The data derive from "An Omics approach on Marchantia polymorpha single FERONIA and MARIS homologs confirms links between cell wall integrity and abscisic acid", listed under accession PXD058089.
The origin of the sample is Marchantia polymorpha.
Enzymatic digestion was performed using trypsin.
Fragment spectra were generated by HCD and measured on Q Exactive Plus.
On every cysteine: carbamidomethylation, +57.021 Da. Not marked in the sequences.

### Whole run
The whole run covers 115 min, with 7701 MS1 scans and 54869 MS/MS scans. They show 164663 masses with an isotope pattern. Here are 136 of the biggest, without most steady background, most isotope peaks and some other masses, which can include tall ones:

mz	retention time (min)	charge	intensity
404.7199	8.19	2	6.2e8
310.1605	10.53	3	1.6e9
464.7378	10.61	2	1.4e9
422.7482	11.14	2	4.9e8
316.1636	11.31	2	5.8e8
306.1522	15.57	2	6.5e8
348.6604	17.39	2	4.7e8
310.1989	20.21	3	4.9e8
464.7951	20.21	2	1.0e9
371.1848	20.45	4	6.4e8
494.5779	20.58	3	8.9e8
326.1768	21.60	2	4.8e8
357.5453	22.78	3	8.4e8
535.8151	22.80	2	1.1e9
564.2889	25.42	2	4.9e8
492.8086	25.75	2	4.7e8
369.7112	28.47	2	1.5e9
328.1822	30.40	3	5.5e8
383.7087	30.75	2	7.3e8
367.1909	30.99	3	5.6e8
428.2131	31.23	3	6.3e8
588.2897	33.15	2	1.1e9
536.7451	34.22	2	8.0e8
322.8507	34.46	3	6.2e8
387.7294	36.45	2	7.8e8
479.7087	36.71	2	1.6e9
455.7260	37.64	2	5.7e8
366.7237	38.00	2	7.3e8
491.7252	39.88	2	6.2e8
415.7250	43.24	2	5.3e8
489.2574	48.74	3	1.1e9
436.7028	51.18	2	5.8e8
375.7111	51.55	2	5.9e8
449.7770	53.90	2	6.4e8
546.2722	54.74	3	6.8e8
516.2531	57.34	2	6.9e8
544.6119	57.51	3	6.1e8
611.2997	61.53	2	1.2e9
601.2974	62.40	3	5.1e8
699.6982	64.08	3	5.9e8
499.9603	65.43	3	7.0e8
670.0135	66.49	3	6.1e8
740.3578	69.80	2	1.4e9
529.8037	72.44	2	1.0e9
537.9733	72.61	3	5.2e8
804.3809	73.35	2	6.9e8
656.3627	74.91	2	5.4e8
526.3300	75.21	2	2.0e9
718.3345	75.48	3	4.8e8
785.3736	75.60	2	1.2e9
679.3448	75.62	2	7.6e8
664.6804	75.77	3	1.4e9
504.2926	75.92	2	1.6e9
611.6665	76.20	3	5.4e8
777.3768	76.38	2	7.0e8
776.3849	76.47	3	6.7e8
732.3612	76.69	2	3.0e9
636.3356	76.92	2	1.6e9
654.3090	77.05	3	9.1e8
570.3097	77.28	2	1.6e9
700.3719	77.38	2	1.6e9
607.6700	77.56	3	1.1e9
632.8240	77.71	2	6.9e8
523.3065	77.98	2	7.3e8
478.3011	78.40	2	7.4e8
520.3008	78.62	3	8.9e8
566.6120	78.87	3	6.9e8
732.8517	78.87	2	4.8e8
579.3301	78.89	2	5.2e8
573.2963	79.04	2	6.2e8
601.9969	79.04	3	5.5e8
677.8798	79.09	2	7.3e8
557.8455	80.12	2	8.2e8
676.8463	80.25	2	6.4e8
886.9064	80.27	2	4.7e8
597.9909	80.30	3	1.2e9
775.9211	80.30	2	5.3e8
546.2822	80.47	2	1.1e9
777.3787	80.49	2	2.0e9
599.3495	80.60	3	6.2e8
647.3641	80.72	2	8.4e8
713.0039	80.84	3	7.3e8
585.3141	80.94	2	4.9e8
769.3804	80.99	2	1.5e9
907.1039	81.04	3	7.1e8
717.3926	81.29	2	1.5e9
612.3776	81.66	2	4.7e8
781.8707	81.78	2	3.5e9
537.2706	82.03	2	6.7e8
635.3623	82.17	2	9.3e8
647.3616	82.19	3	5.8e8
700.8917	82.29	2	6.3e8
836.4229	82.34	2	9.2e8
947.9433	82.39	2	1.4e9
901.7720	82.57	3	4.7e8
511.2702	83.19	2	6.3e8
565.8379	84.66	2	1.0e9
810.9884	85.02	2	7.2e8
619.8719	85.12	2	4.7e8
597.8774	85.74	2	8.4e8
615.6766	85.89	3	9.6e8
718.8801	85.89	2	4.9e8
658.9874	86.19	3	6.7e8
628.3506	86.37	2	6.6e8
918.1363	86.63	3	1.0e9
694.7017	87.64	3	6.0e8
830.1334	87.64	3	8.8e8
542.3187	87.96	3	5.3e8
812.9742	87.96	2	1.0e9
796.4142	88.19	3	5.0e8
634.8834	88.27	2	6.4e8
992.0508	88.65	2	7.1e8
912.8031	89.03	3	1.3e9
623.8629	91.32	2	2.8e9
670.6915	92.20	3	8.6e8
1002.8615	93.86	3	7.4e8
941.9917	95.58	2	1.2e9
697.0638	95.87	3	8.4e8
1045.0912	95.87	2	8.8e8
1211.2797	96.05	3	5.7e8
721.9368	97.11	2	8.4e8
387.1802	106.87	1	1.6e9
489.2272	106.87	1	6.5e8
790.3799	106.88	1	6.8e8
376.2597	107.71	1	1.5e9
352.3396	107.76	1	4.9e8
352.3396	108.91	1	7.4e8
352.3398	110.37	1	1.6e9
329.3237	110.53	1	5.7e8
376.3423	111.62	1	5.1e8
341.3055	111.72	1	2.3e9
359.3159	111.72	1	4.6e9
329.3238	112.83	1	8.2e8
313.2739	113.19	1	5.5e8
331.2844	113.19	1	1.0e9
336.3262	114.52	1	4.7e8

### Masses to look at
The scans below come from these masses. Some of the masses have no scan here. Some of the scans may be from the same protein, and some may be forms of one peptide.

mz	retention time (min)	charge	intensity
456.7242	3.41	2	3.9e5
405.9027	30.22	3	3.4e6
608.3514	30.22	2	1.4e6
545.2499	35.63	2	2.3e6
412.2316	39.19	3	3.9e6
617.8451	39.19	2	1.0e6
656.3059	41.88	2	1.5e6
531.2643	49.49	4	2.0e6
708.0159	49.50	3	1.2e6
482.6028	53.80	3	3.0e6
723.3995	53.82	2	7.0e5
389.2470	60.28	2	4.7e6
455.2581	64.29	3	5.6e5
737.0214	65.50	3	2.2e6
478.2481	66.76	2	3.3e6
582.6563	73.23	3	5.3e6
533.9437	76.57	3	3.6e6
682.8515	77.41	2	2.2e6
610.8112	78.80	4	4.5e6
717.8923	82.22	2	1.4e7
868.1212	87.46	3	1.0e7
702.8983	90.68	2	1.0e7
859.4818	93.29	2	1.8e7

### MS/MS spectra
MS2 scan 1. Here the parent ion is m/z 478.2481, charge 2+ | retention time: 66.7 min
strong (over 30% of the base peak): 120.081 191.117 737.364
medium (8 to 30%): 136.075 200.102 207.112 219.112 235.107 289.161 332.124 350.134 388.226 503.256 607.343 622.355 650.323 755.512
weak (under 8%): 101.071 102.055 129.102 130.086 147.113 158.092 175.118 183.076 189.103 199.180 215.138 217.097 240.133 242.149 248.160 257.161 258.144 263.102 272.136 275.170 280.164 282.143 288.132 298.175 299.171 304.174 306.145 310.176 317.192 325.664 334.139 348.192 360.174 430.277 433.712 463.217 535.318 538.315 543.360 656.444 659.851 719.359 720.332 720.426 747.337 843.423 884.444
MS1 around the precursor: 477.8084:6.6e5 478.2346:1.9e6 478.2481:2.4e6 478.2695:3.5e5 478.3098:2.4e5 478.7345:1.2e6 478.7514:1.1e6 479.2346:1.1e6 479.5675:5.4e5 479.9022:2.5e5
Proposed peptide: AFDSFLQK - 99%
Source protein: DnaJ homolog subfamily C member 2 (AXG93_641s1050, A0A176W0R4)
Peak identities:
ion	m/z
y(1)	147.113
y(2)	275.170
y(4)	535.318
y(5)	622.355
y(7)	884.444
b(2)	219.112
b(3)	334.139
y(1)-H2O	129.102
y(1)-NH3	130.086
y(2)-H2O	257.161
y(2)-NH3	258.144
a(2)	191.117
a(3)	306.145
internal SF-CO	207.112
internal SF-H2O	217.097
internal SF	235.107
internal LQ	242.149
internal FD	263.102
internal FDS-H2O	332.124
internal SFL	348.192
internal FDS	350.134
internal DSFL	463.217
immonium Q	101.071
immonium F	120.081

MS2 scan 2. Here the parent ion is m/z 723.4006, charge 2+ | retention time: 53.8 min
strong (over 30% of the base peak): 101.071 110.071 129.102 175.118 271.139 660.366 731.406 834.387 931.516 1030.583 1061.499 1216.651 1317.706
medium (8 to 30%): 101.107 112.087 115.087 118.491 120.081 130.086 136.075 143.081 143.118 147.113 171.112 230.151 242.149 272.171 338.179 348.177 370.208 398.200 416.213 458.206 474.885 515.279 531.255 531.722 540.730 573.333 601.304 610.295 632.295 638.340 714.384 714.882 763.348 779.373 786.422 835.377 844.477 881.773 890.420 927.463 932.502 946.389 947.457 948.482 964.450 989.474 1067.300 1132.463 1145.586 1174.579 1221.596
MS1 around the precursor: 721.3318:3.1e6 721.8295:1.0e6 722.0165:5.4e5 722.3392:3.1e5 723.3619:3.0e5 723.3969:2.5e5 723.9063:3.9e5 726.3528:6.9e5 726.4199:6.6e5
Proposed peptide: KTADVSIASPLSTR - 99%
Source protein: DnaJ homolog subfamily C member 2 (AXG93_641s1050, A0A176W0R4)
Peak identities:
ion	m/z
y(1)	175.118
y(5)	573.333
y(6)	660.366
y(7)	731.406
y(8)	844.477
y(9)	931.516
y(10)	1030.583
y(12)	1216.651
y(13)	1317.706
b(2)	230.151
b(4)	416.213
b(5)	515.279
b(8)	786.422
b(4)-H2O	398.200
a(1)	101.107
prec-H2O^2+	714.384
prec-NH3^2+	714.882
immonium R-NH3	112.087

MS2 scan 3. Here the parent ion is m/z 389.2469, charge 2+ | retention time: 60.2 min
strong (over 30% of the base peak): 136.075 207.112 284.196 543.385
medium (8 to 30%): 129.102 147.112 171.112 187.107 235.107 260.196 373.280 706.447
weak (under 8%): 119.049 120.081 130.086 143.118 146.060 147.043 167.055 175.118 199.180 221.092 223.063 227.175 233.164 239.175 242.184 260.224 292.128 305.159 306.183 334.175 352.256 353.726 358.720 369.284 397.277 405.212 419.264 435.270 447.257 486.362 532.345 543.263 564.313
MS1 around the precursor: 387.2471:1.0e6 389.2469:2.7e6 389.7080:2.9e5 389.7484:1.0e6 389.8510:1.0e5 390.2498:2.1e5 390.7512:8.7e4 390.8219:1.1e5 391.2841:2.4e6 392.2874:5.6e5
Proposed peptide: AYGILLK - 99%
Source protein: Uncharacterized protein (AXG93_2490s1030, A0A176W7E7)
Peak identities:
ion	m/z
y(1)	147.112
y(2)	260.196
y(3)	373.280
y(4)	486.362
y(5)	543.385
y(6)	706.447
y(6)^2+	353.726
b(2)	235.107
b(3)	292.128
b(4)	405.212
y(1)-H2O	129.102
y(1)-NH3	130.086
y(2)-H2O	242.184
a(2)	207.112
internal GI-CO	143.118
internal GI	171.112
internal IL-CO	199.180
internal YG	221.092
internal IL	227.175
internal GIL	284.196
internal YGI	334.175
internal GILL	397.277
internal YGIL	447.257
immonium Y	136.075

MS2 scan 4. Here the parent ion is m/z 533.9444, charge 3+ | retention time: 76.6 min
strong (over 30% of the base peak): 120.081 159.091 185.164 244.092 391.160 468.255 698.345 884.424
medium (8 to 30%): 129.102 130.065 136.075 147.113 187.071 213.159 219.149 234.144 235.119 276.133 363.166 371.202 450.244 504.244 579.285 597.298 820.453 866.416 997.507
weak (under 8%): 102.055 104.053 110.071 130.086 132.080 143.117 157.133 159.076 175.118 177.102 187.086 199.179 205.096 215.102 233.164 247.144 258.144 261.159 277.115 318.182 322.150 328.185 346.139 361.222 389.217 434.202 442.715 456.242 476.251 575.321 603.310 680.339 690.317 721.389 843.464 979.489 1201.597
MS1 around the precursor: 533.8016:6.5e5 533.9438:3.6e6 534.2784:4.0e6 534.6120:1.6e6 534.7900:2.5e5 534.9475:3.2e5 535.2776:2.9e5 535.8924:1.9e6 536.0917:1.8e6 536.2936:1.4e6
Proposed peptide: LVDAGFIWTEPHSK - 99%
Source protein: 60S ribosomal export protein NMD3 (Mp_7g19550, A0AAF6C1H1)
Peak identities:
ion	m/z
y(1)	147.113
y(2)	234.144
y(3)	371.202
y(4)	468.255
y(5)	597.298
y(6)	698.345
y(7)	884.424
y(7)^2+	442.715
y(8)	997.507
y(10)	1201.597
b(2)	213.159
b(3)	328.185
b(5)	456.242
b(6)	603.310
y(1)-H2O	129.102
y(1)-NH3	130.086
y(3)-H2O^2+	177.102
y(4)-H2O	450.244
y(5)-H2O	579.285
y(6)-H2O	680.339
y(7)-H2O	866.416
y(7)-NH3^2+	434.202
y(8)-H2O	979.489
a(2)	185.164
a(6)	575.321
internal DA-CO	159.076
internal DA	187.071
internal GF	205.096
internal VD	215.102
internal FI-CO	233.164
internal PH	235.119
internal DAG	244.092
internal FI	261.159
internal AGF	276.133
internal GFI	318.182
internal PHS	322.150
internal AGFI	389.217
internal DAGF	391.160
immonium E	102.055
immonium H	110.071
immonium F	120.081
immonium W	159.091

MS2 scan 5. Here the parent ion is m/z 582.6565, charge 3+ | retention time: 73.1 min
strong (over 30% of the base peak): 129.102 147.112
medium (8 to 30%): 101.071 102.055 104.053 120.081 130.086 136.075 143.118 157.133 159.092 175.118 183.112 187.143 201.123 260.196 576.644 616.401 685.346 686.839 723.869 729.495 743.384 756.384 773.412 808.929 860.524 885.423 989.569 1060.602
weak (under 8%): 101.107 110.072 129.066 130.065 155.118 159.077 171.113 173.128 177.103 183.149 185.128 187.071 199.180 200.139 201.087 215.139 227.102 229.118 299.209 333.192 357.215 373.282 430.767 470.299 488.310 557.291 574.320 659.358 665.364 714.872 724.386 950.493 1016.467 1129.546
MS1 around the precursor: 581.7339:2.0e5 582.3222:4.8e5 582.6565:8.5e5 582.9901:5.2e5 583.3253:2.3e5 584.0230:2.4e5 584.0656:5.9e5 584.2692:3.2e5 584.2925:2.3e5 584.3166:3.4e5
Proposed peptide: KAVEEQAEMLKDIIK selected as M+1 - 99%
Source protein: DnaJ homolog subfamily C member 2 (AXG93_641s1050, A0A176W0R4)
Peak identities:
ion	m/z
y(1)	147.112
y(2)	260.196
y(3)	373.282
y(3)^2+	187.143
y(4)	488.310
y(5)	616.401
y(6)	729.495
y(7)	860.524
y(7)^2+	430.767
y(8)	989.569
y(9)	1060.602
y(11)^2+	659.358
y(12)^2+	723.869
y(13)^2+	773.412
y(14)^2+	808.929
b(2)	200.139
b(3)	299.209
b(5)	557.291
b(6)	685.346
b(7)	756.384
b(8)	885.423
b(9)	1016.467
b(10)	1129.546
b(12)^2+	686.839
b(13)^2+	743.384
y(1)-H2O	129.102
y(1)-NH3	130.086
y(4)-H2O	470.299
y(12)-H2O^2+	714.872
b(2)-NH3	183.112
a(1)	101.107
prec-NH3^3+	576.644
internal AV-CO	143.118
internal AV	171.113
internal AE	201.087
internal VE-CO	201.123
internal VE	229.118
internal LKD	357.215
immonium Q	101.071
immonium E	102.055
immonium M	104.053

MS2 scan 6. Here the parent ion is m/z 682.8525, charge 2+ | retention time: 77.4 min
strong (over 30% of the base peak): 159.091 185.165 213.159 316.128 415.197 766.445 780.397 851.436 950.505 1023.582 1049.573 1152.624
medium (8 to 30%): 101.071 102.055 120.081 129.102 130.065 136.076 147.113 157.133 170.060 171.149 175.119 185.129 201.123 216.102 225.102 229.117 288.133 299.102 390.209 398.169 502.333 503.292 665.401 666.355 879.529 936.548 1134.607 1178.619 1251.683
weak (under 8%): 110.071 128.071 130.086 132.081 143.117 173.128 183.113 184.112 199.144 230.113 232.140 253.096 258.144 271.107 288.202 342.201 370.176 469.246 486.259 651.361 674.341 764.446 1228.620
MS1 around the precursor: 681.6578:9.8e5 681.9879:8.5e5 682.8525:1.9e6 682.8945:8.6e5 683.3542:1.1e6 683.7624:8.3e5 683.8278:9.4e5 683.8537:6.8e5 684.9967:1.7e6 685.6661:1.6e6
Proposed peptide: WEVVANYIGTGR - 99%
Source protein: DnaJ homolog subfamily C member 2 (AXG93_641s1050, A0A176W0R4)
Peak identities:
ion	m/z
y(1)	175.119
y(2)	232.140
y(4)	390.209
y(5)	503.292
y(6)	666.355
y(7)	780.397
y(8)	851.436
y(9)	950.505
y(10)	1049.573
y(11)	1178.619
b(2)	316.128
b(3)	415.197
a(2)	288.133
prec-NH3^2+	674.341
internal VV-CO	171.149
internal VV	199.144
internal EV-CO	201.123
internal EV	229.117
immonium E	102.055
immonium Y	136.076
immonium W	159.091
Looks chimeric with: IVESGLTYTIIR, charge 2, m/z 682.90; its peaks: b(2) 213.159, y(2) 288.202, b(3) 342.201, b(5) 486.259, y(4) 502.333, y(5) 665.401, y(6) 766.445, y(7) 879.529, y(8) 936.548, y(9) 1023.582, y(10) 1152.624

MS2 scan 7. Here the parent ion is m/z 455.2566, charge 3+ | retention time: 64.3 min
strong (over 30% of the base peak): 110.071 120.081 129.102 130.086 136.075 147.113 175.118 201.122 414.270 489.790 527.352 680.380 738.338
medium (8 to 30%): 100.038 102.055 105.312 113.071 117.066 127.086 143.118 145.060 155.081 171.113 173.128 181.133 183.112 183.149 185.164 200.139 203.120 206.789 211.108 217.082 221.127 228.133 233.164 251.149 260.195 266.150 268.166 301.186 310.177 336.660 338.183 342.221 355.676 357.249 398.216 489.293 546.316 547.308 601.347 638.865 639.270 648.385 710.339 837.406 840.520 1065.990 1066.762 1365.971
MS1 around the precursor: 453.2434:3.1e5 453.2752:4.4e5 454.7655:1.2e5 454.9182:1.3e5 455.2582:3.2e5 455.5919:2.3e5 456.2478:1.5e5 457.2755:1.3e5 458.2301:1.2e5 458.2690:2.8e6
Proposed peptide: SGEIHDVVIGPLK - 99%
Source protein: Purple acid phosphatase (AXG93_107s1180, A0A176WK56)
Peak identities:
ion	m/z
y(1)	147.113
y(2)	260.195
y(3)	357.249
y(4)	414.270
y(5)	527.352
y(8)	840.520
y(9)^2+	489.293
y(12)^2+	638.865
b(2)	145.060
b(6)	639.270
b(7)	738.338
b(8)	837.406
y(1)-H2O	129.102
y(1)-NH3	130.086
y(11)-H2O^2+	601.347
a(2)	117.066
a(7)	710.339
internal IGP	268.166
immonium E	102.055
immonium H	110.071
y(9)^2+ M+1	489.790

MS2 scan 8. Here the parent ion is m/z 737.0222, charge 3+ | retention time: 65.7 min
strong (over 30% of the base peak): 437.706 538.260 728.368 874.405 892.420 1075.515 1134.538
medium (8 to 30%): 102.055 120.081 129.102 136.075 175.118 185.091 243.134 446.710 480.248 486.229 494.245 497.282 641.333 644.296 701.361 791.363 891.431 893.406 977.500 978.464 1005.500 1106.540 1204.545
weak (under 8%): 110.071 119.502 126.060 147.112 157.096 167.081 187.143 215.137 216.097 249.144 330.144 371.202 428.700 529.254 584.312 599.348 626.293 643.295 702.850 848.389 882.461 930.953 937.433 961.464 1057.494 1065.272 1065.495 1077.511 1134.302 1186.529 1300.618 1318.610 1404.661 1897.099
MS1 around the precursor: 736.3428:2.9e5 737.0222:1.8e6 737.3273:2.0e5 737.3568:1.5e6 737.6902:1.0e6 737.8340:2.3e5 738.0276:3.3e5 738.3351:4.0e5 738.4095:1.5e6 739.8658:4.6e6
Proposed peptide: RVDDGTFTIEPSYSGSPPQR - 99%
Source protein: DnaJ homolog subfamily C member 2 (AXG93_641s1050, A0A176W0R4)
Peak identities:
ion	m/z
y(1)	175.118
y(4)	497.282
y(4)^2+	249.144
y(5)	584.312
y(6)	641.333
y(7)	728.368
y(8)	891.431
y(9)	978.464
y(10)	1075.515
y(10)^2+	538.260
y(11)	1204.545
b(3)	371.202
b(4)	486.229
b(6)	644.296
b(7)	791.363
b(8)	892.420
b(8)^2+	446.710
b(9)	1005.500
b(10)	1134.538
b(12)	1318.610
y(4)-NH3	480.248
y(10)-H2O	1057.494
y(10)-H2O^2+	529.254
b(2)-NH3^2+	120.081
b(6)-H2O	626.293
b(8)-H2O	874.405
b(8)-H2O^2+	437.706
b(9)-H2O^2+	494.245
b(12)-H2O	1300.618
a(9)	977.500
a(10)	1106.540
internal PS-CO	157.096
internal PS-H2O	167.081
internal PS	185.091
internal TI-CO	187.143
internal TI	215.137
internal IE	243.134
immonium E	102.055
immonium Y	136.075

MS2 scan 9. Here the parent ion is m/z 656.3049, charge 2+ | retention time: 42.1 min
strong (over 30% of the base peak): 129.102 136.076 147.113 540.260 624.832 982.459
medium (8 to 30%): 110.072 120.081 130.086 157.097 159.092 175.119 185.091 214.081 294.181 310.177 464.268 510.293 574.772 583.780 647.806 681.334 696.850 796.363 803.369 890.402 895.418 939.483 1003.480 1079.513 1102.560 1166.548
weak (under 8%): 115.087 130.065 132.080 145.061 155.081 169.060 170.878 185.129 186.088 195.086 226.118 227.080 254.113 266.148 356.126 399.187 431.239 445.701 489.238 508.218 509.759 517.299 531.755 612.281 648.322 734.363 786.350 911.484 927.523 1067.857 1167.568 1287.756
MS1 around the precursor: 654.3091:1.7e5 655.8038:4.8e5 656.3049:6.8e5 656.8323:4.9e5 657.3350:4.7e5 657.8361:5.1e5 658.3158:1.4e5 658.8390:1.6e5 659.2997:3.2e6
Proposed peptide: GSSPSVDSYHFK selected as M+1 - 99%
Source protein: DnaJ homolog subfamily C member 2 (AXG93_641s1050, A0A176W0R4)
Peak identities:
ion	m/z
y(1)	147.113
y(2)	294.181
y(3)	431.239
y(5)	681.334
y(6)	796.363
y(8)	982.459
y(9)	1079.513
y(9)^2+	540.260
y(10)	1166.548
y(10)^2+	583.780
b(2)	145.061
y(1)-H2O	129.102
y(1)-NH3	130.086
y(10)-H2O^2+	574.772
b(3)-H2O	214.081
internal SP-CO	157.097
internal SP	185.091
internal PSVD	399.187
immonium H	110.072
immonium F	120.081
immonium Y	136.076

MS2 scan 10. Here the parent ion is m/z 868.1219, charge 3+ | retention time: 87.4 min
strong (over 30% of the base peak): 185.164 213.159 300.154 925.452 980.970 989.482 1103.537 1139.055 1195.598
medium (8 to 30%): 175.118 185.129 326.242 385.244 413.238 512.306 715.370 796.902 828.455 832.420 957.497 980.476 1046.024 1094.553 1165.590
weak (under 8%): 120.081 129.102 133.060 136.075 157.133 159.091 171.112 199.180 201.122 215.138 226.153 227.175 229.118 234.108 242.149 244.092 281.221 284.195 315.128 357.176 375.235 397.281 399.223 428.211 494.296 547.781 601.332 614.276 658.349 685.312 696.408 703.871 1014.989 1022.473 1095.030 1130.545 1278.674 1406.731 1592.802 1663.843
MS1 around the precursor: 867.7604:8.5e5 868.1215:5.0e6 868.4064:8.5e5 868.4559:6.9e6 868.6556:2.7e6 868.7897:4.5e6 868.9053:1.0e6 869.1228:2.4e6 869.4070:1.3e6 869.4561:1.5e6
Proposed peptide: VIIADIQDAAGEQLAHELGGPETVR - 99%
Source protein: Uncharacterized protein (AXG93_2490s1030, A0A176W7E7)
Peak identities:
ion	m/z
y(1)	175.118
y(3)	375.235
y(5)	601.332
y(6)	658.349
y(7)	715.370
y(8)	828.455
y(9)	957.497
y(10)	1094.553
y(10)^2+	547.781
y(11)	1165.590
y(12)	1278.674
y(13)	1406.731
y(13)^2+	703.871
y(15)	1592.802
y(15)^2+	796.902
y(16)	1663.843
y(16)^2+	832.420
y(18)^2+	925.452
y(19)^2+	989.482
y(20)^2+	1046.024
y(21)^2+	1103.537
y(22)^2+	1139.055
y(23)^2+	1195.598
b(2)	213.159
b(3)	326.242
b(4)	397.281
b(5)	512.306
y(19)-H2O^2+	980.476
y(19)-NH3^2+	980.970
y(21)-NH3^2+	1095.030
y(22)-NH3^2+	1130.545
b(5)-H2O	494.296
a(2)	185.164
internal IA-CO	157.133
internal LG	171.112
internal IA	185.129
internal II-CO	199.180
internal TV	201.122
internal II	227.175
internal DI	229.118
internal IQ	242.149
internal QD	244.092
internal IAD	300.154
internal QDA	315.128
internal DIQ	357.176
internal IIAD	413.238
internal ADIQ	428.211

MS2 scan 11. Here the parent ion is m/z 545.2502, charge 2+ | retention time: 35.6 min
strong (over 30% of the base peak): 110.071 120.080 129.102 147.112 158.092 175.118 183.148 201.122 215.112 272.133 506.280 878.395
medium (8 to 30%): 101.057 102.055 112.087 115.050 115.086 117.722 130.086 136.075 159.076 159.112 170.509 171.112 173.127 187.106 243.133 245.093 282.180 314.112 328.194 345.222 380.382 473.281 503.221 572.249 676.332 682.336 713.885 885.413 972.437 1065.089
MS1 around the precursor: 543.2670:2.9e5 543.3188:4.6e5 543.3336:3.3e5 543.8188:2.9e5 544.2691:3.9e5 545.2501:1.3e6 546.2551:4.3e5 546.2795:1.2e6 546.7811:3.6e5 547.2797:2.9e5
Proposed peptide: not identified

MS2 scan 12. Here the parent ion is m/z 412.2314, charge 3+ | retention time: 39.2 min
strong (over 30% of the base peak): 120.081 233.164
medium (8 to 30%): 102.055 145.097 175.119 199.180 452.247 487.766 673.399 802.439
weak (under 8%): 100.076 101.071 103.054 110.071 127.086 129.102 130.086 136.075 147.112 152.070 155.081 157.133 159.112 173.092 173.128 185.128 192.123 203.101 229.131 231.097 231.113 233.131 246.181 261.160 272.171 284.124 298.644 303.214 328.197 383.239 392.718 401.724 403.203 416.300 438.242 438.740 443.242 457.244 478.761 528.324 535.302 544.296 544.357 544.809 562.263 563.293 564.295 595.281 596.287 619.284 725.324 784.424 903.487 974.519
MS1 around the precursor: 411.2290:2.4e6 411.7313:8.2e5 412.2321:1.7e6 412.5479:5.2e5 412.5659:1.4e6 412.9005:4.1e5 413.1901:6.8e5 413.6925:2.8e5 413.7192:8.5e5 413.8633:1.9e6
Proposed peptide: FLATEEQIRK - 99%
Source protein: DnaJ homolog subfamily C member 2 (AXG93_641s1050, A0A176W0R4)
Peak identities:
ion	m/z
y(1)	147.112
y(2)	303.214
y(3)	416.300
y(4)	544.357
y(5)	673.399
y(6)	802.439
y(6)^2+	401.724
y(7)	903.487
y(7)^2+	452.247
y(8)	974.519
y(8)^2+	487.766
b(2)	261.160
y(1)-H2O	129.102
y(1)-NH3	130.086
y(5)-H2O^2+	328.197
y(6)-H2O	784.424
y(6)-H2O^2+	392.718
y(7)-H2O^2+	443.242
y(8)-H2O^2+	478.761
y(9)-H2O^2+	535.302
a(2)	233.164
internal AT-CO	145.097
internal AT-H2O	155.081
internal LA-CO	157.133
internal AT	173.092
internal LA	185.128
internal TE-CO	203.101
internal TE	231.097
immonium Q	101.071
immonium E	102.055
immonium F	120.081

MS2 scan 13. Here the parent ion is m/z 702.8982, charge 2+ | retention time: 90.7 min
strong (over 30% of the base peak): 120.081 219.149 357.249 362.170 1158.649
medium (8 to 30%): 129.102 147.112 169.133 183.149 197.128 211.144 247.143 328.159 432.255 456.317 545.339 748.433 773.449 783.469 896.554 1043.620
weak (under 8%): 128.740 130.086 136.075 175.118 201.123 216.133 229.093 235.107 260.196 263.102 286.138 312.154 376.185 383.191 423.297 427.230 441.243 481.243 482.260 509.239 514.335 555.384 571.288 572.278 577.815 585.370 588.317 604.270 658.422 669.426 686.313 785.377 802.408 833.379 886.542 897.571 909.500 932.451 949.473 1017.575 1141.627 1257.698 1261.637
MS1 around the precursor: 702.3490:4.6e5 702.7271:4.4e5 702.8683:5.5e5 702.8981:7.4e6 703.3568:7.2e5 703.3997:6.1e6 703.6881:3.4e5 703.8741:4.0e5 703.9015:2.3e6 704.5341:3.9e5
Proposed peptide: FVDFLNNVVPIK - 99%
Source protein: 60S ribosomal export protein NMD3 (Mp_7g19550, A0AAF6C1H1)
Peak identities:
ion	m/z
y(1)	147.112
y(2)	260.196
y(3)	357.249
y(4)	456.317
y(5)	555.384
y(6)	669.426
y(7)	783.469
y(8)	896.554
y(9)	1043.620
y(10)	1158.649
b(2)	247.143
b(3)	362.170
b(4)	509.239
b(8)	949.473
y(1)-H2O	129.102
y(1)-NH3	130.086
y(10)-NH3	1141.627
b(7)-NH3	833.379
b(8)-NH3	932.451
a(2)	219.149
a(4)	481.243
internal VP-CO	169.133
internal PI-CO	183.149
internal VP	197.128
internal PI	211.144
internal NN	229.093
internal DF-CO	235.107
internal DF	263.102
internal NNV	328.159
internal DFL	376.185
internal NNVV	427.230
internal LNNV	441.243
immonium F	120.081

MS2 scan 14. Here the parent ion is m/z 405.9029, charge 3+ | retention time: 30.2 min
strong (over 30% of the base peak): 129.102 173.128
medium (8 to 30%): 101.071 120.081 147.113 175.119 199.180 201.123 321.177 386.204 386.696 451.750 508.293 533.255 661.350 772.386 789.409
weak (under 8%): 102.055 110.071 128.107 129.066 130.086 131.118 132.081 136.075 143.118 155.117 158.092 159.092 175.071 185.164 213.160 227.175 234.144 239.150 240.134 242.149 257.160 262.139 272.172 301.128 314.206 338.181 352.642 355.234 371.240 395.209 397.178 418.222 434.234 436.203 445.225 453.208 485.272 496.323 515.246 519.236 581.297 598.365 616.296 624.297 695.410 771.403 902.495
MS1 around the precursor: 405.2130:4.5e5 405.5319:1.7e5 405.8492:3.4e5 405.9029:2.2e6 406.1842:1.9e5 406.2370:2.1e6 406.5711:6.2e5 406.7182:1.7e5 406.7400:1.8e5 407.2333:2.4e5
Proposed peptide: TVLLQKPDSSK - 99%
Source protein: DnaJ homolog subfamily C member 2 (AXG93_641s1050, A0A176W0R4)
Peak identities:
ion	m/z
y(1)	147.113
y(2)	234.144
y(3)	321.177
y(4)	436.203
y(5)	533.255
y(6)	661.350
y(7)	789.409
y(7)^2+	395.209
y(8)	902.495
y(8)^2+	451.750
y(9)^2+	508.293
b(2)	201.123
b(3)	314.206
y(1)-H2O	129.102
y(1)-NH3	130.086
y(5)-H2O	515.246
y(7)-H2O	771.403
y(7)-NH3	772.386
y(7)-H2O^2+	386.204
y(7)-NH3^2+	386.696
a(2)	173.128
internal SS	175.071
internal VL-CO	185.164
internal LL-CO	199.180
internal VL	213.160
internal LL	227.175
internal LQ	242.149
internal QK	257.160
internal LLQ	355.234
immonium Q	101.071

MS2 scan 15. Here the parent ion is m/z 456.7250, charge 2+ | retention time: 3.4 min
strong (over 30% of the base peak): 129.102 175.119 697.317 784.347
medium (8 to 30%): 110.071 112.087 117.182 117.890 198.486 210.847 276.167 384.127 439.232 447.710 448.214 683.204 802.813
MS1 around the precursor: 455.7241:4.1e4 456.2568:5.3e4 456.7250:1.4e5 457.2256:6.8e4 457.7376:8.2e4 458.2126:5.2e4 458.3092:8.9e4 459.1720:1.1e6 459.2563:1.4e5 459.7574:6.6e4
Proposed peptide: KSYEETR - 99%
Source protein: 60S ribosomal export protein NMD3 (Mp_7g19550, A0AAF6C1H1)
Peak identities:
ion	m/z
y(1)	175.119
y(2)	276.167
y(5)	697.317
y(6)	784.347
prec-NH3^2+	448.214
immonium R-NH3	112.087

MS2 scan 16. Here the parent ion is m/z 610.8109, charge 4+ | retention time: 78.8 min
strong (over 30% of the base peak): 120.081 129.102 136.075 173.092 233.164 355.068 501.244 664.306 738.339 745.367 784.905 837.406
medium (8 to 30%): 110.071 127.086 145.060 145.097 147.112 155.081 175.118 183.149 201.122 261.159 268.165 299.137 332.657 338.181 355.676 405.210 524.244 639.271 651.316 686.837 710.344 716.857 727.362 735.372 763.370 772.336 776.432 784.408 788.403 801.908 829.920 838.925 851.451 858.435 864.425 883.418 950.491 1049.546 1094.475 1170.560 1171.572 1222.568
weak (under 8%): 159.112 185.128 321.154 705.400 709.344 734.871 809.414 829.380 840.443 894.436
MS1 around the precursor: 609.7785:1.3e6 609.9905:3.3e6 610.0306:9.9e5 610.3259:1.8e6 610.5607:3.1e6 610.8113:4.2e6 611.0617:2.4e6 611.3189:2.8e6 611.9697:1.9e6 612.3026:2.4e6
Proposed peptide: SGEIHDVVIGPLKDDTVYYYR selected as M+1 - 99%
Source protein: Purple acid phosphatase (AXG93_107s1180, A0A176WK56)
Peak identities:
ion	m/z
y(1)	175.118
y(2)	338.181
y(3)	501.244
y(4)	664.306
y(4)^2+	332.657
y(5)	763.370
y(6)	864.425
y(8)	1094.475
y(9)	1222.568
y(11)^2+	716.857
y(12)^2+	745.367
y(13)^2+	801.908
y(14)^2+	851.451
b(2)	145.060
b(5)	524.244
b(6)	639.271
b(7)	738.339
b(8)	837.406
b(9)	950.491
b(15)^2+	788.403
b(16)^2+	838.925
y(2)-NH3	321.154
b(16)-H2O^2+	829.920
a(7)	710.344
a(8)	809.414
internal GP-CO	127.086
internal GP	155.081
internal TV	201.122
internal IGP	268.165
immonium H	110.071
immonium Y	136.075

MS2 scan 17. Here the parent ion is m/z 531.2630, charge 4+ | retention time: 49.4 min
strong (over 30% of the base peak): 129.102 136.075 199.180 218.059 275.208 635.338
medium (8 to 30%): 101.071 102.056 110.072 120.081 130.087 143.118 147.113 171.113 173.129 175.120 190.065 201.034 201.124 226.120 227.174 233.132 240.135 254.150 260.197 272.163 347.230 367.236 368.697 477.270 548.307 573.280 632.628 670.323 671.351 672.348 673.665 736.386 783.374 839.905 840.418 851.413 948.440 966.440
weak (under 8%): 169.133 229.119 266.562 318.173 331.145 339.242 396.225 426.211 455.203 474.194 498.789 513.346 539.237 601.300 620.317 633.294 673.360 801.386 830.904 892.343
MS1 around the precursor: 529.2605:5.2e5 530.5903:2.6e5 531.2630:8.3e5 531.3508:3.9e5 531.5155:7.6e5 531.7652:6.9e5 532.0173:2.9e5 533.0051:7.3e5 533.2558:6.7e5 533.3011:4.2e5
Proposed peptide: LLGCLNKVEEDDTSASDKK - 99%
Source protein: DnaJ homolog subfamily C member 2 (AXG93_641s1050, A0A176W0R4)
Peak identities:
ion	m/z
y(1)	147.113
y(2)	275.208
y(4)	477.270
y(5)	548.307
y(6)	635.338
y(6)^2+	318.173
y(7)	736.386
y(7)^2+	368.697
y(8)	851.413
y(8)^2+	426.211
y(9)	966.440
y(14)^2+	783.374
y(15)^2+	839.905
y(17)^2+	948.440
y(17)^3+	632.628
y(18)^3+	670.323
b(2)	227.174
b(6)	671.351
y(1)-H2O	129.102
y(1)-NH3	130.087
y(10)-H2O^2+	539.237
y(15)-H2O^2+	830.904
a(2)	199.180
internal LG-CO	143.118
internal LG	171.113
internal GC-CO	190.065
internal VE-CO	201.124
internal GC	218.059
internal VE	229.119
internal LGC	331.145
immonium E	102.056

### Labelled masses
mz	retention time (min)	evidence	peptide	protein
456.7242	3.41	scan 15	KSYEETR	60S ribosomal export protein NMD3 (A0AAF6C1H1)
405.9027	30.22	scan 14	TVLLQKPDSSK	DnaJ homolog subfamily C member 2 (A0A176W0R4)
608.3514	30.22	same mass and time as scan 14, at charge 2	TVLLQKPDSSK	DnaJ homolog subfamily C member 2 (A0A176W0R4)
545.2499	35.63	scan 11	unknown	-
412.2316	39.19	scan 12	FLATEEQIRK	DnaJ homolog subfamily C member 2 (A0A176W0R4)
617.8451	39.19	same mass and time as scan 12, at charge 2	FLATEEQIRK	DnaJ homolog subfamily C member 2 (A0A176W0R4)
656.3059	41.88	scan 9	GSSPSVDSYHFK selected as M+1	DnaJ homolog subfamily C member 2 (A0A176W0R4)
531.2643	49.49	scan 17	LLGCLNKVEEDDTSASDKK	DnaJ homolog subfamily C member 2 (A0A176W0R4)
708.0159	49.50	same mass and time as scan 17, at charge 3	LLGCLNKVEEDDTSASDKK	DnaJ homolog subfamily C member 2 (A0A176W0R4)
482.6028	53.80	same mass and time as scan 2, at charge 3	KTADVSIASPLSTR	DnaJ homolog subfamily C member 2 (A0A176W0R4)
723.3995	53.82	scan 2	KTADVSIASPLSTR	DnaJ homolog subfamily C member 2 (A0A176W0R4)
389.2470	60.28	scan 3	AYGILLK	Uncharacterized protein (A0A176W7E7)
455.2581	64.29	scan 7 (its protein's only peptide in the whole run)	SGEIHDVVIGPLK	Purple acid phosphatase (A0A176WK56) (rests on one peptide)
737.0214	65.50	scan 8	RVDDGTFTIEPSYSGSPPQR	DnaJ homolog subfamily C member 2 (A0A176W0R4)
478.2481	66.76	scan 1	AFDSFLQK	DnaJ homolog subfamily C member 2 (A0A176W0R4)
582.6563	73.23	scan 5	KAVEEQAEMLKDIIK selected as M+1	DnaJ homolog subfamily C member 2 (A0A176W0R4)
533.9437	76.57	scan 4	LVDAGFIWTEPHSK	60S ribosomal export protein NMD3 (A0AAF6C1H1)
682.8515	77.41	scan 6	WEVVANYIGTGR	DnaJ homolog subfamily C member 2 (A0A176W0R4)
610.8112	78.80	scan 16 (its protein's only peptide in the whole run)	SGEIHDVVIGPLKDDTVYYYR selected as M+1	Purple acid phosphatase (A0A176WK56) (rests on one peptide)
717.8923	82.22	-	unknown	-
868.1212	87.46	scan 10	VIIADIQDAAGEQLAHELGGPETVR	Uncharacterized protein (A0A176W7E7)
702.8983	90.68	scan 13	FVDFLNNVVPIK	60S ribosomal export protein NMD3 (A0AAF6C1H1)
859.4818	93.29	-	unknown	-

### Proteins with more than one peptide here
- Scans 1, 2, 5, 6, 8, 9, 12, 14 and 17: 9 peptides of DnaJ homolog subfamily C member 2 (AXG93_641s1050, A0A176W0R4). These scans cover residues 112-130, 133-144, 169-178, 471-505, 590-601, 612-630 and 632-645 of its 775 residues.
- Scans 3 and 10: 2 peptides of Uncharacterized protein (AXG93_2490s1030, A0A176W7E7). These scans cover residues 43-67 and 120-126 of its 284 residues.
- Scans 4, 13 and 15: 3 peptides of 60S ribosomal export protein NMD3 (Mp_7g19550, A0AAF6C1H1). These scans cover residues 99-112, 213-224 and 406-412 of its 519 residues.
- Scans 7 and 16: 2 peptides of Purple acid phosphatase (AXG93_107s1180, A0A176WK56). These scans cover residues 146-166 of its 494 residues.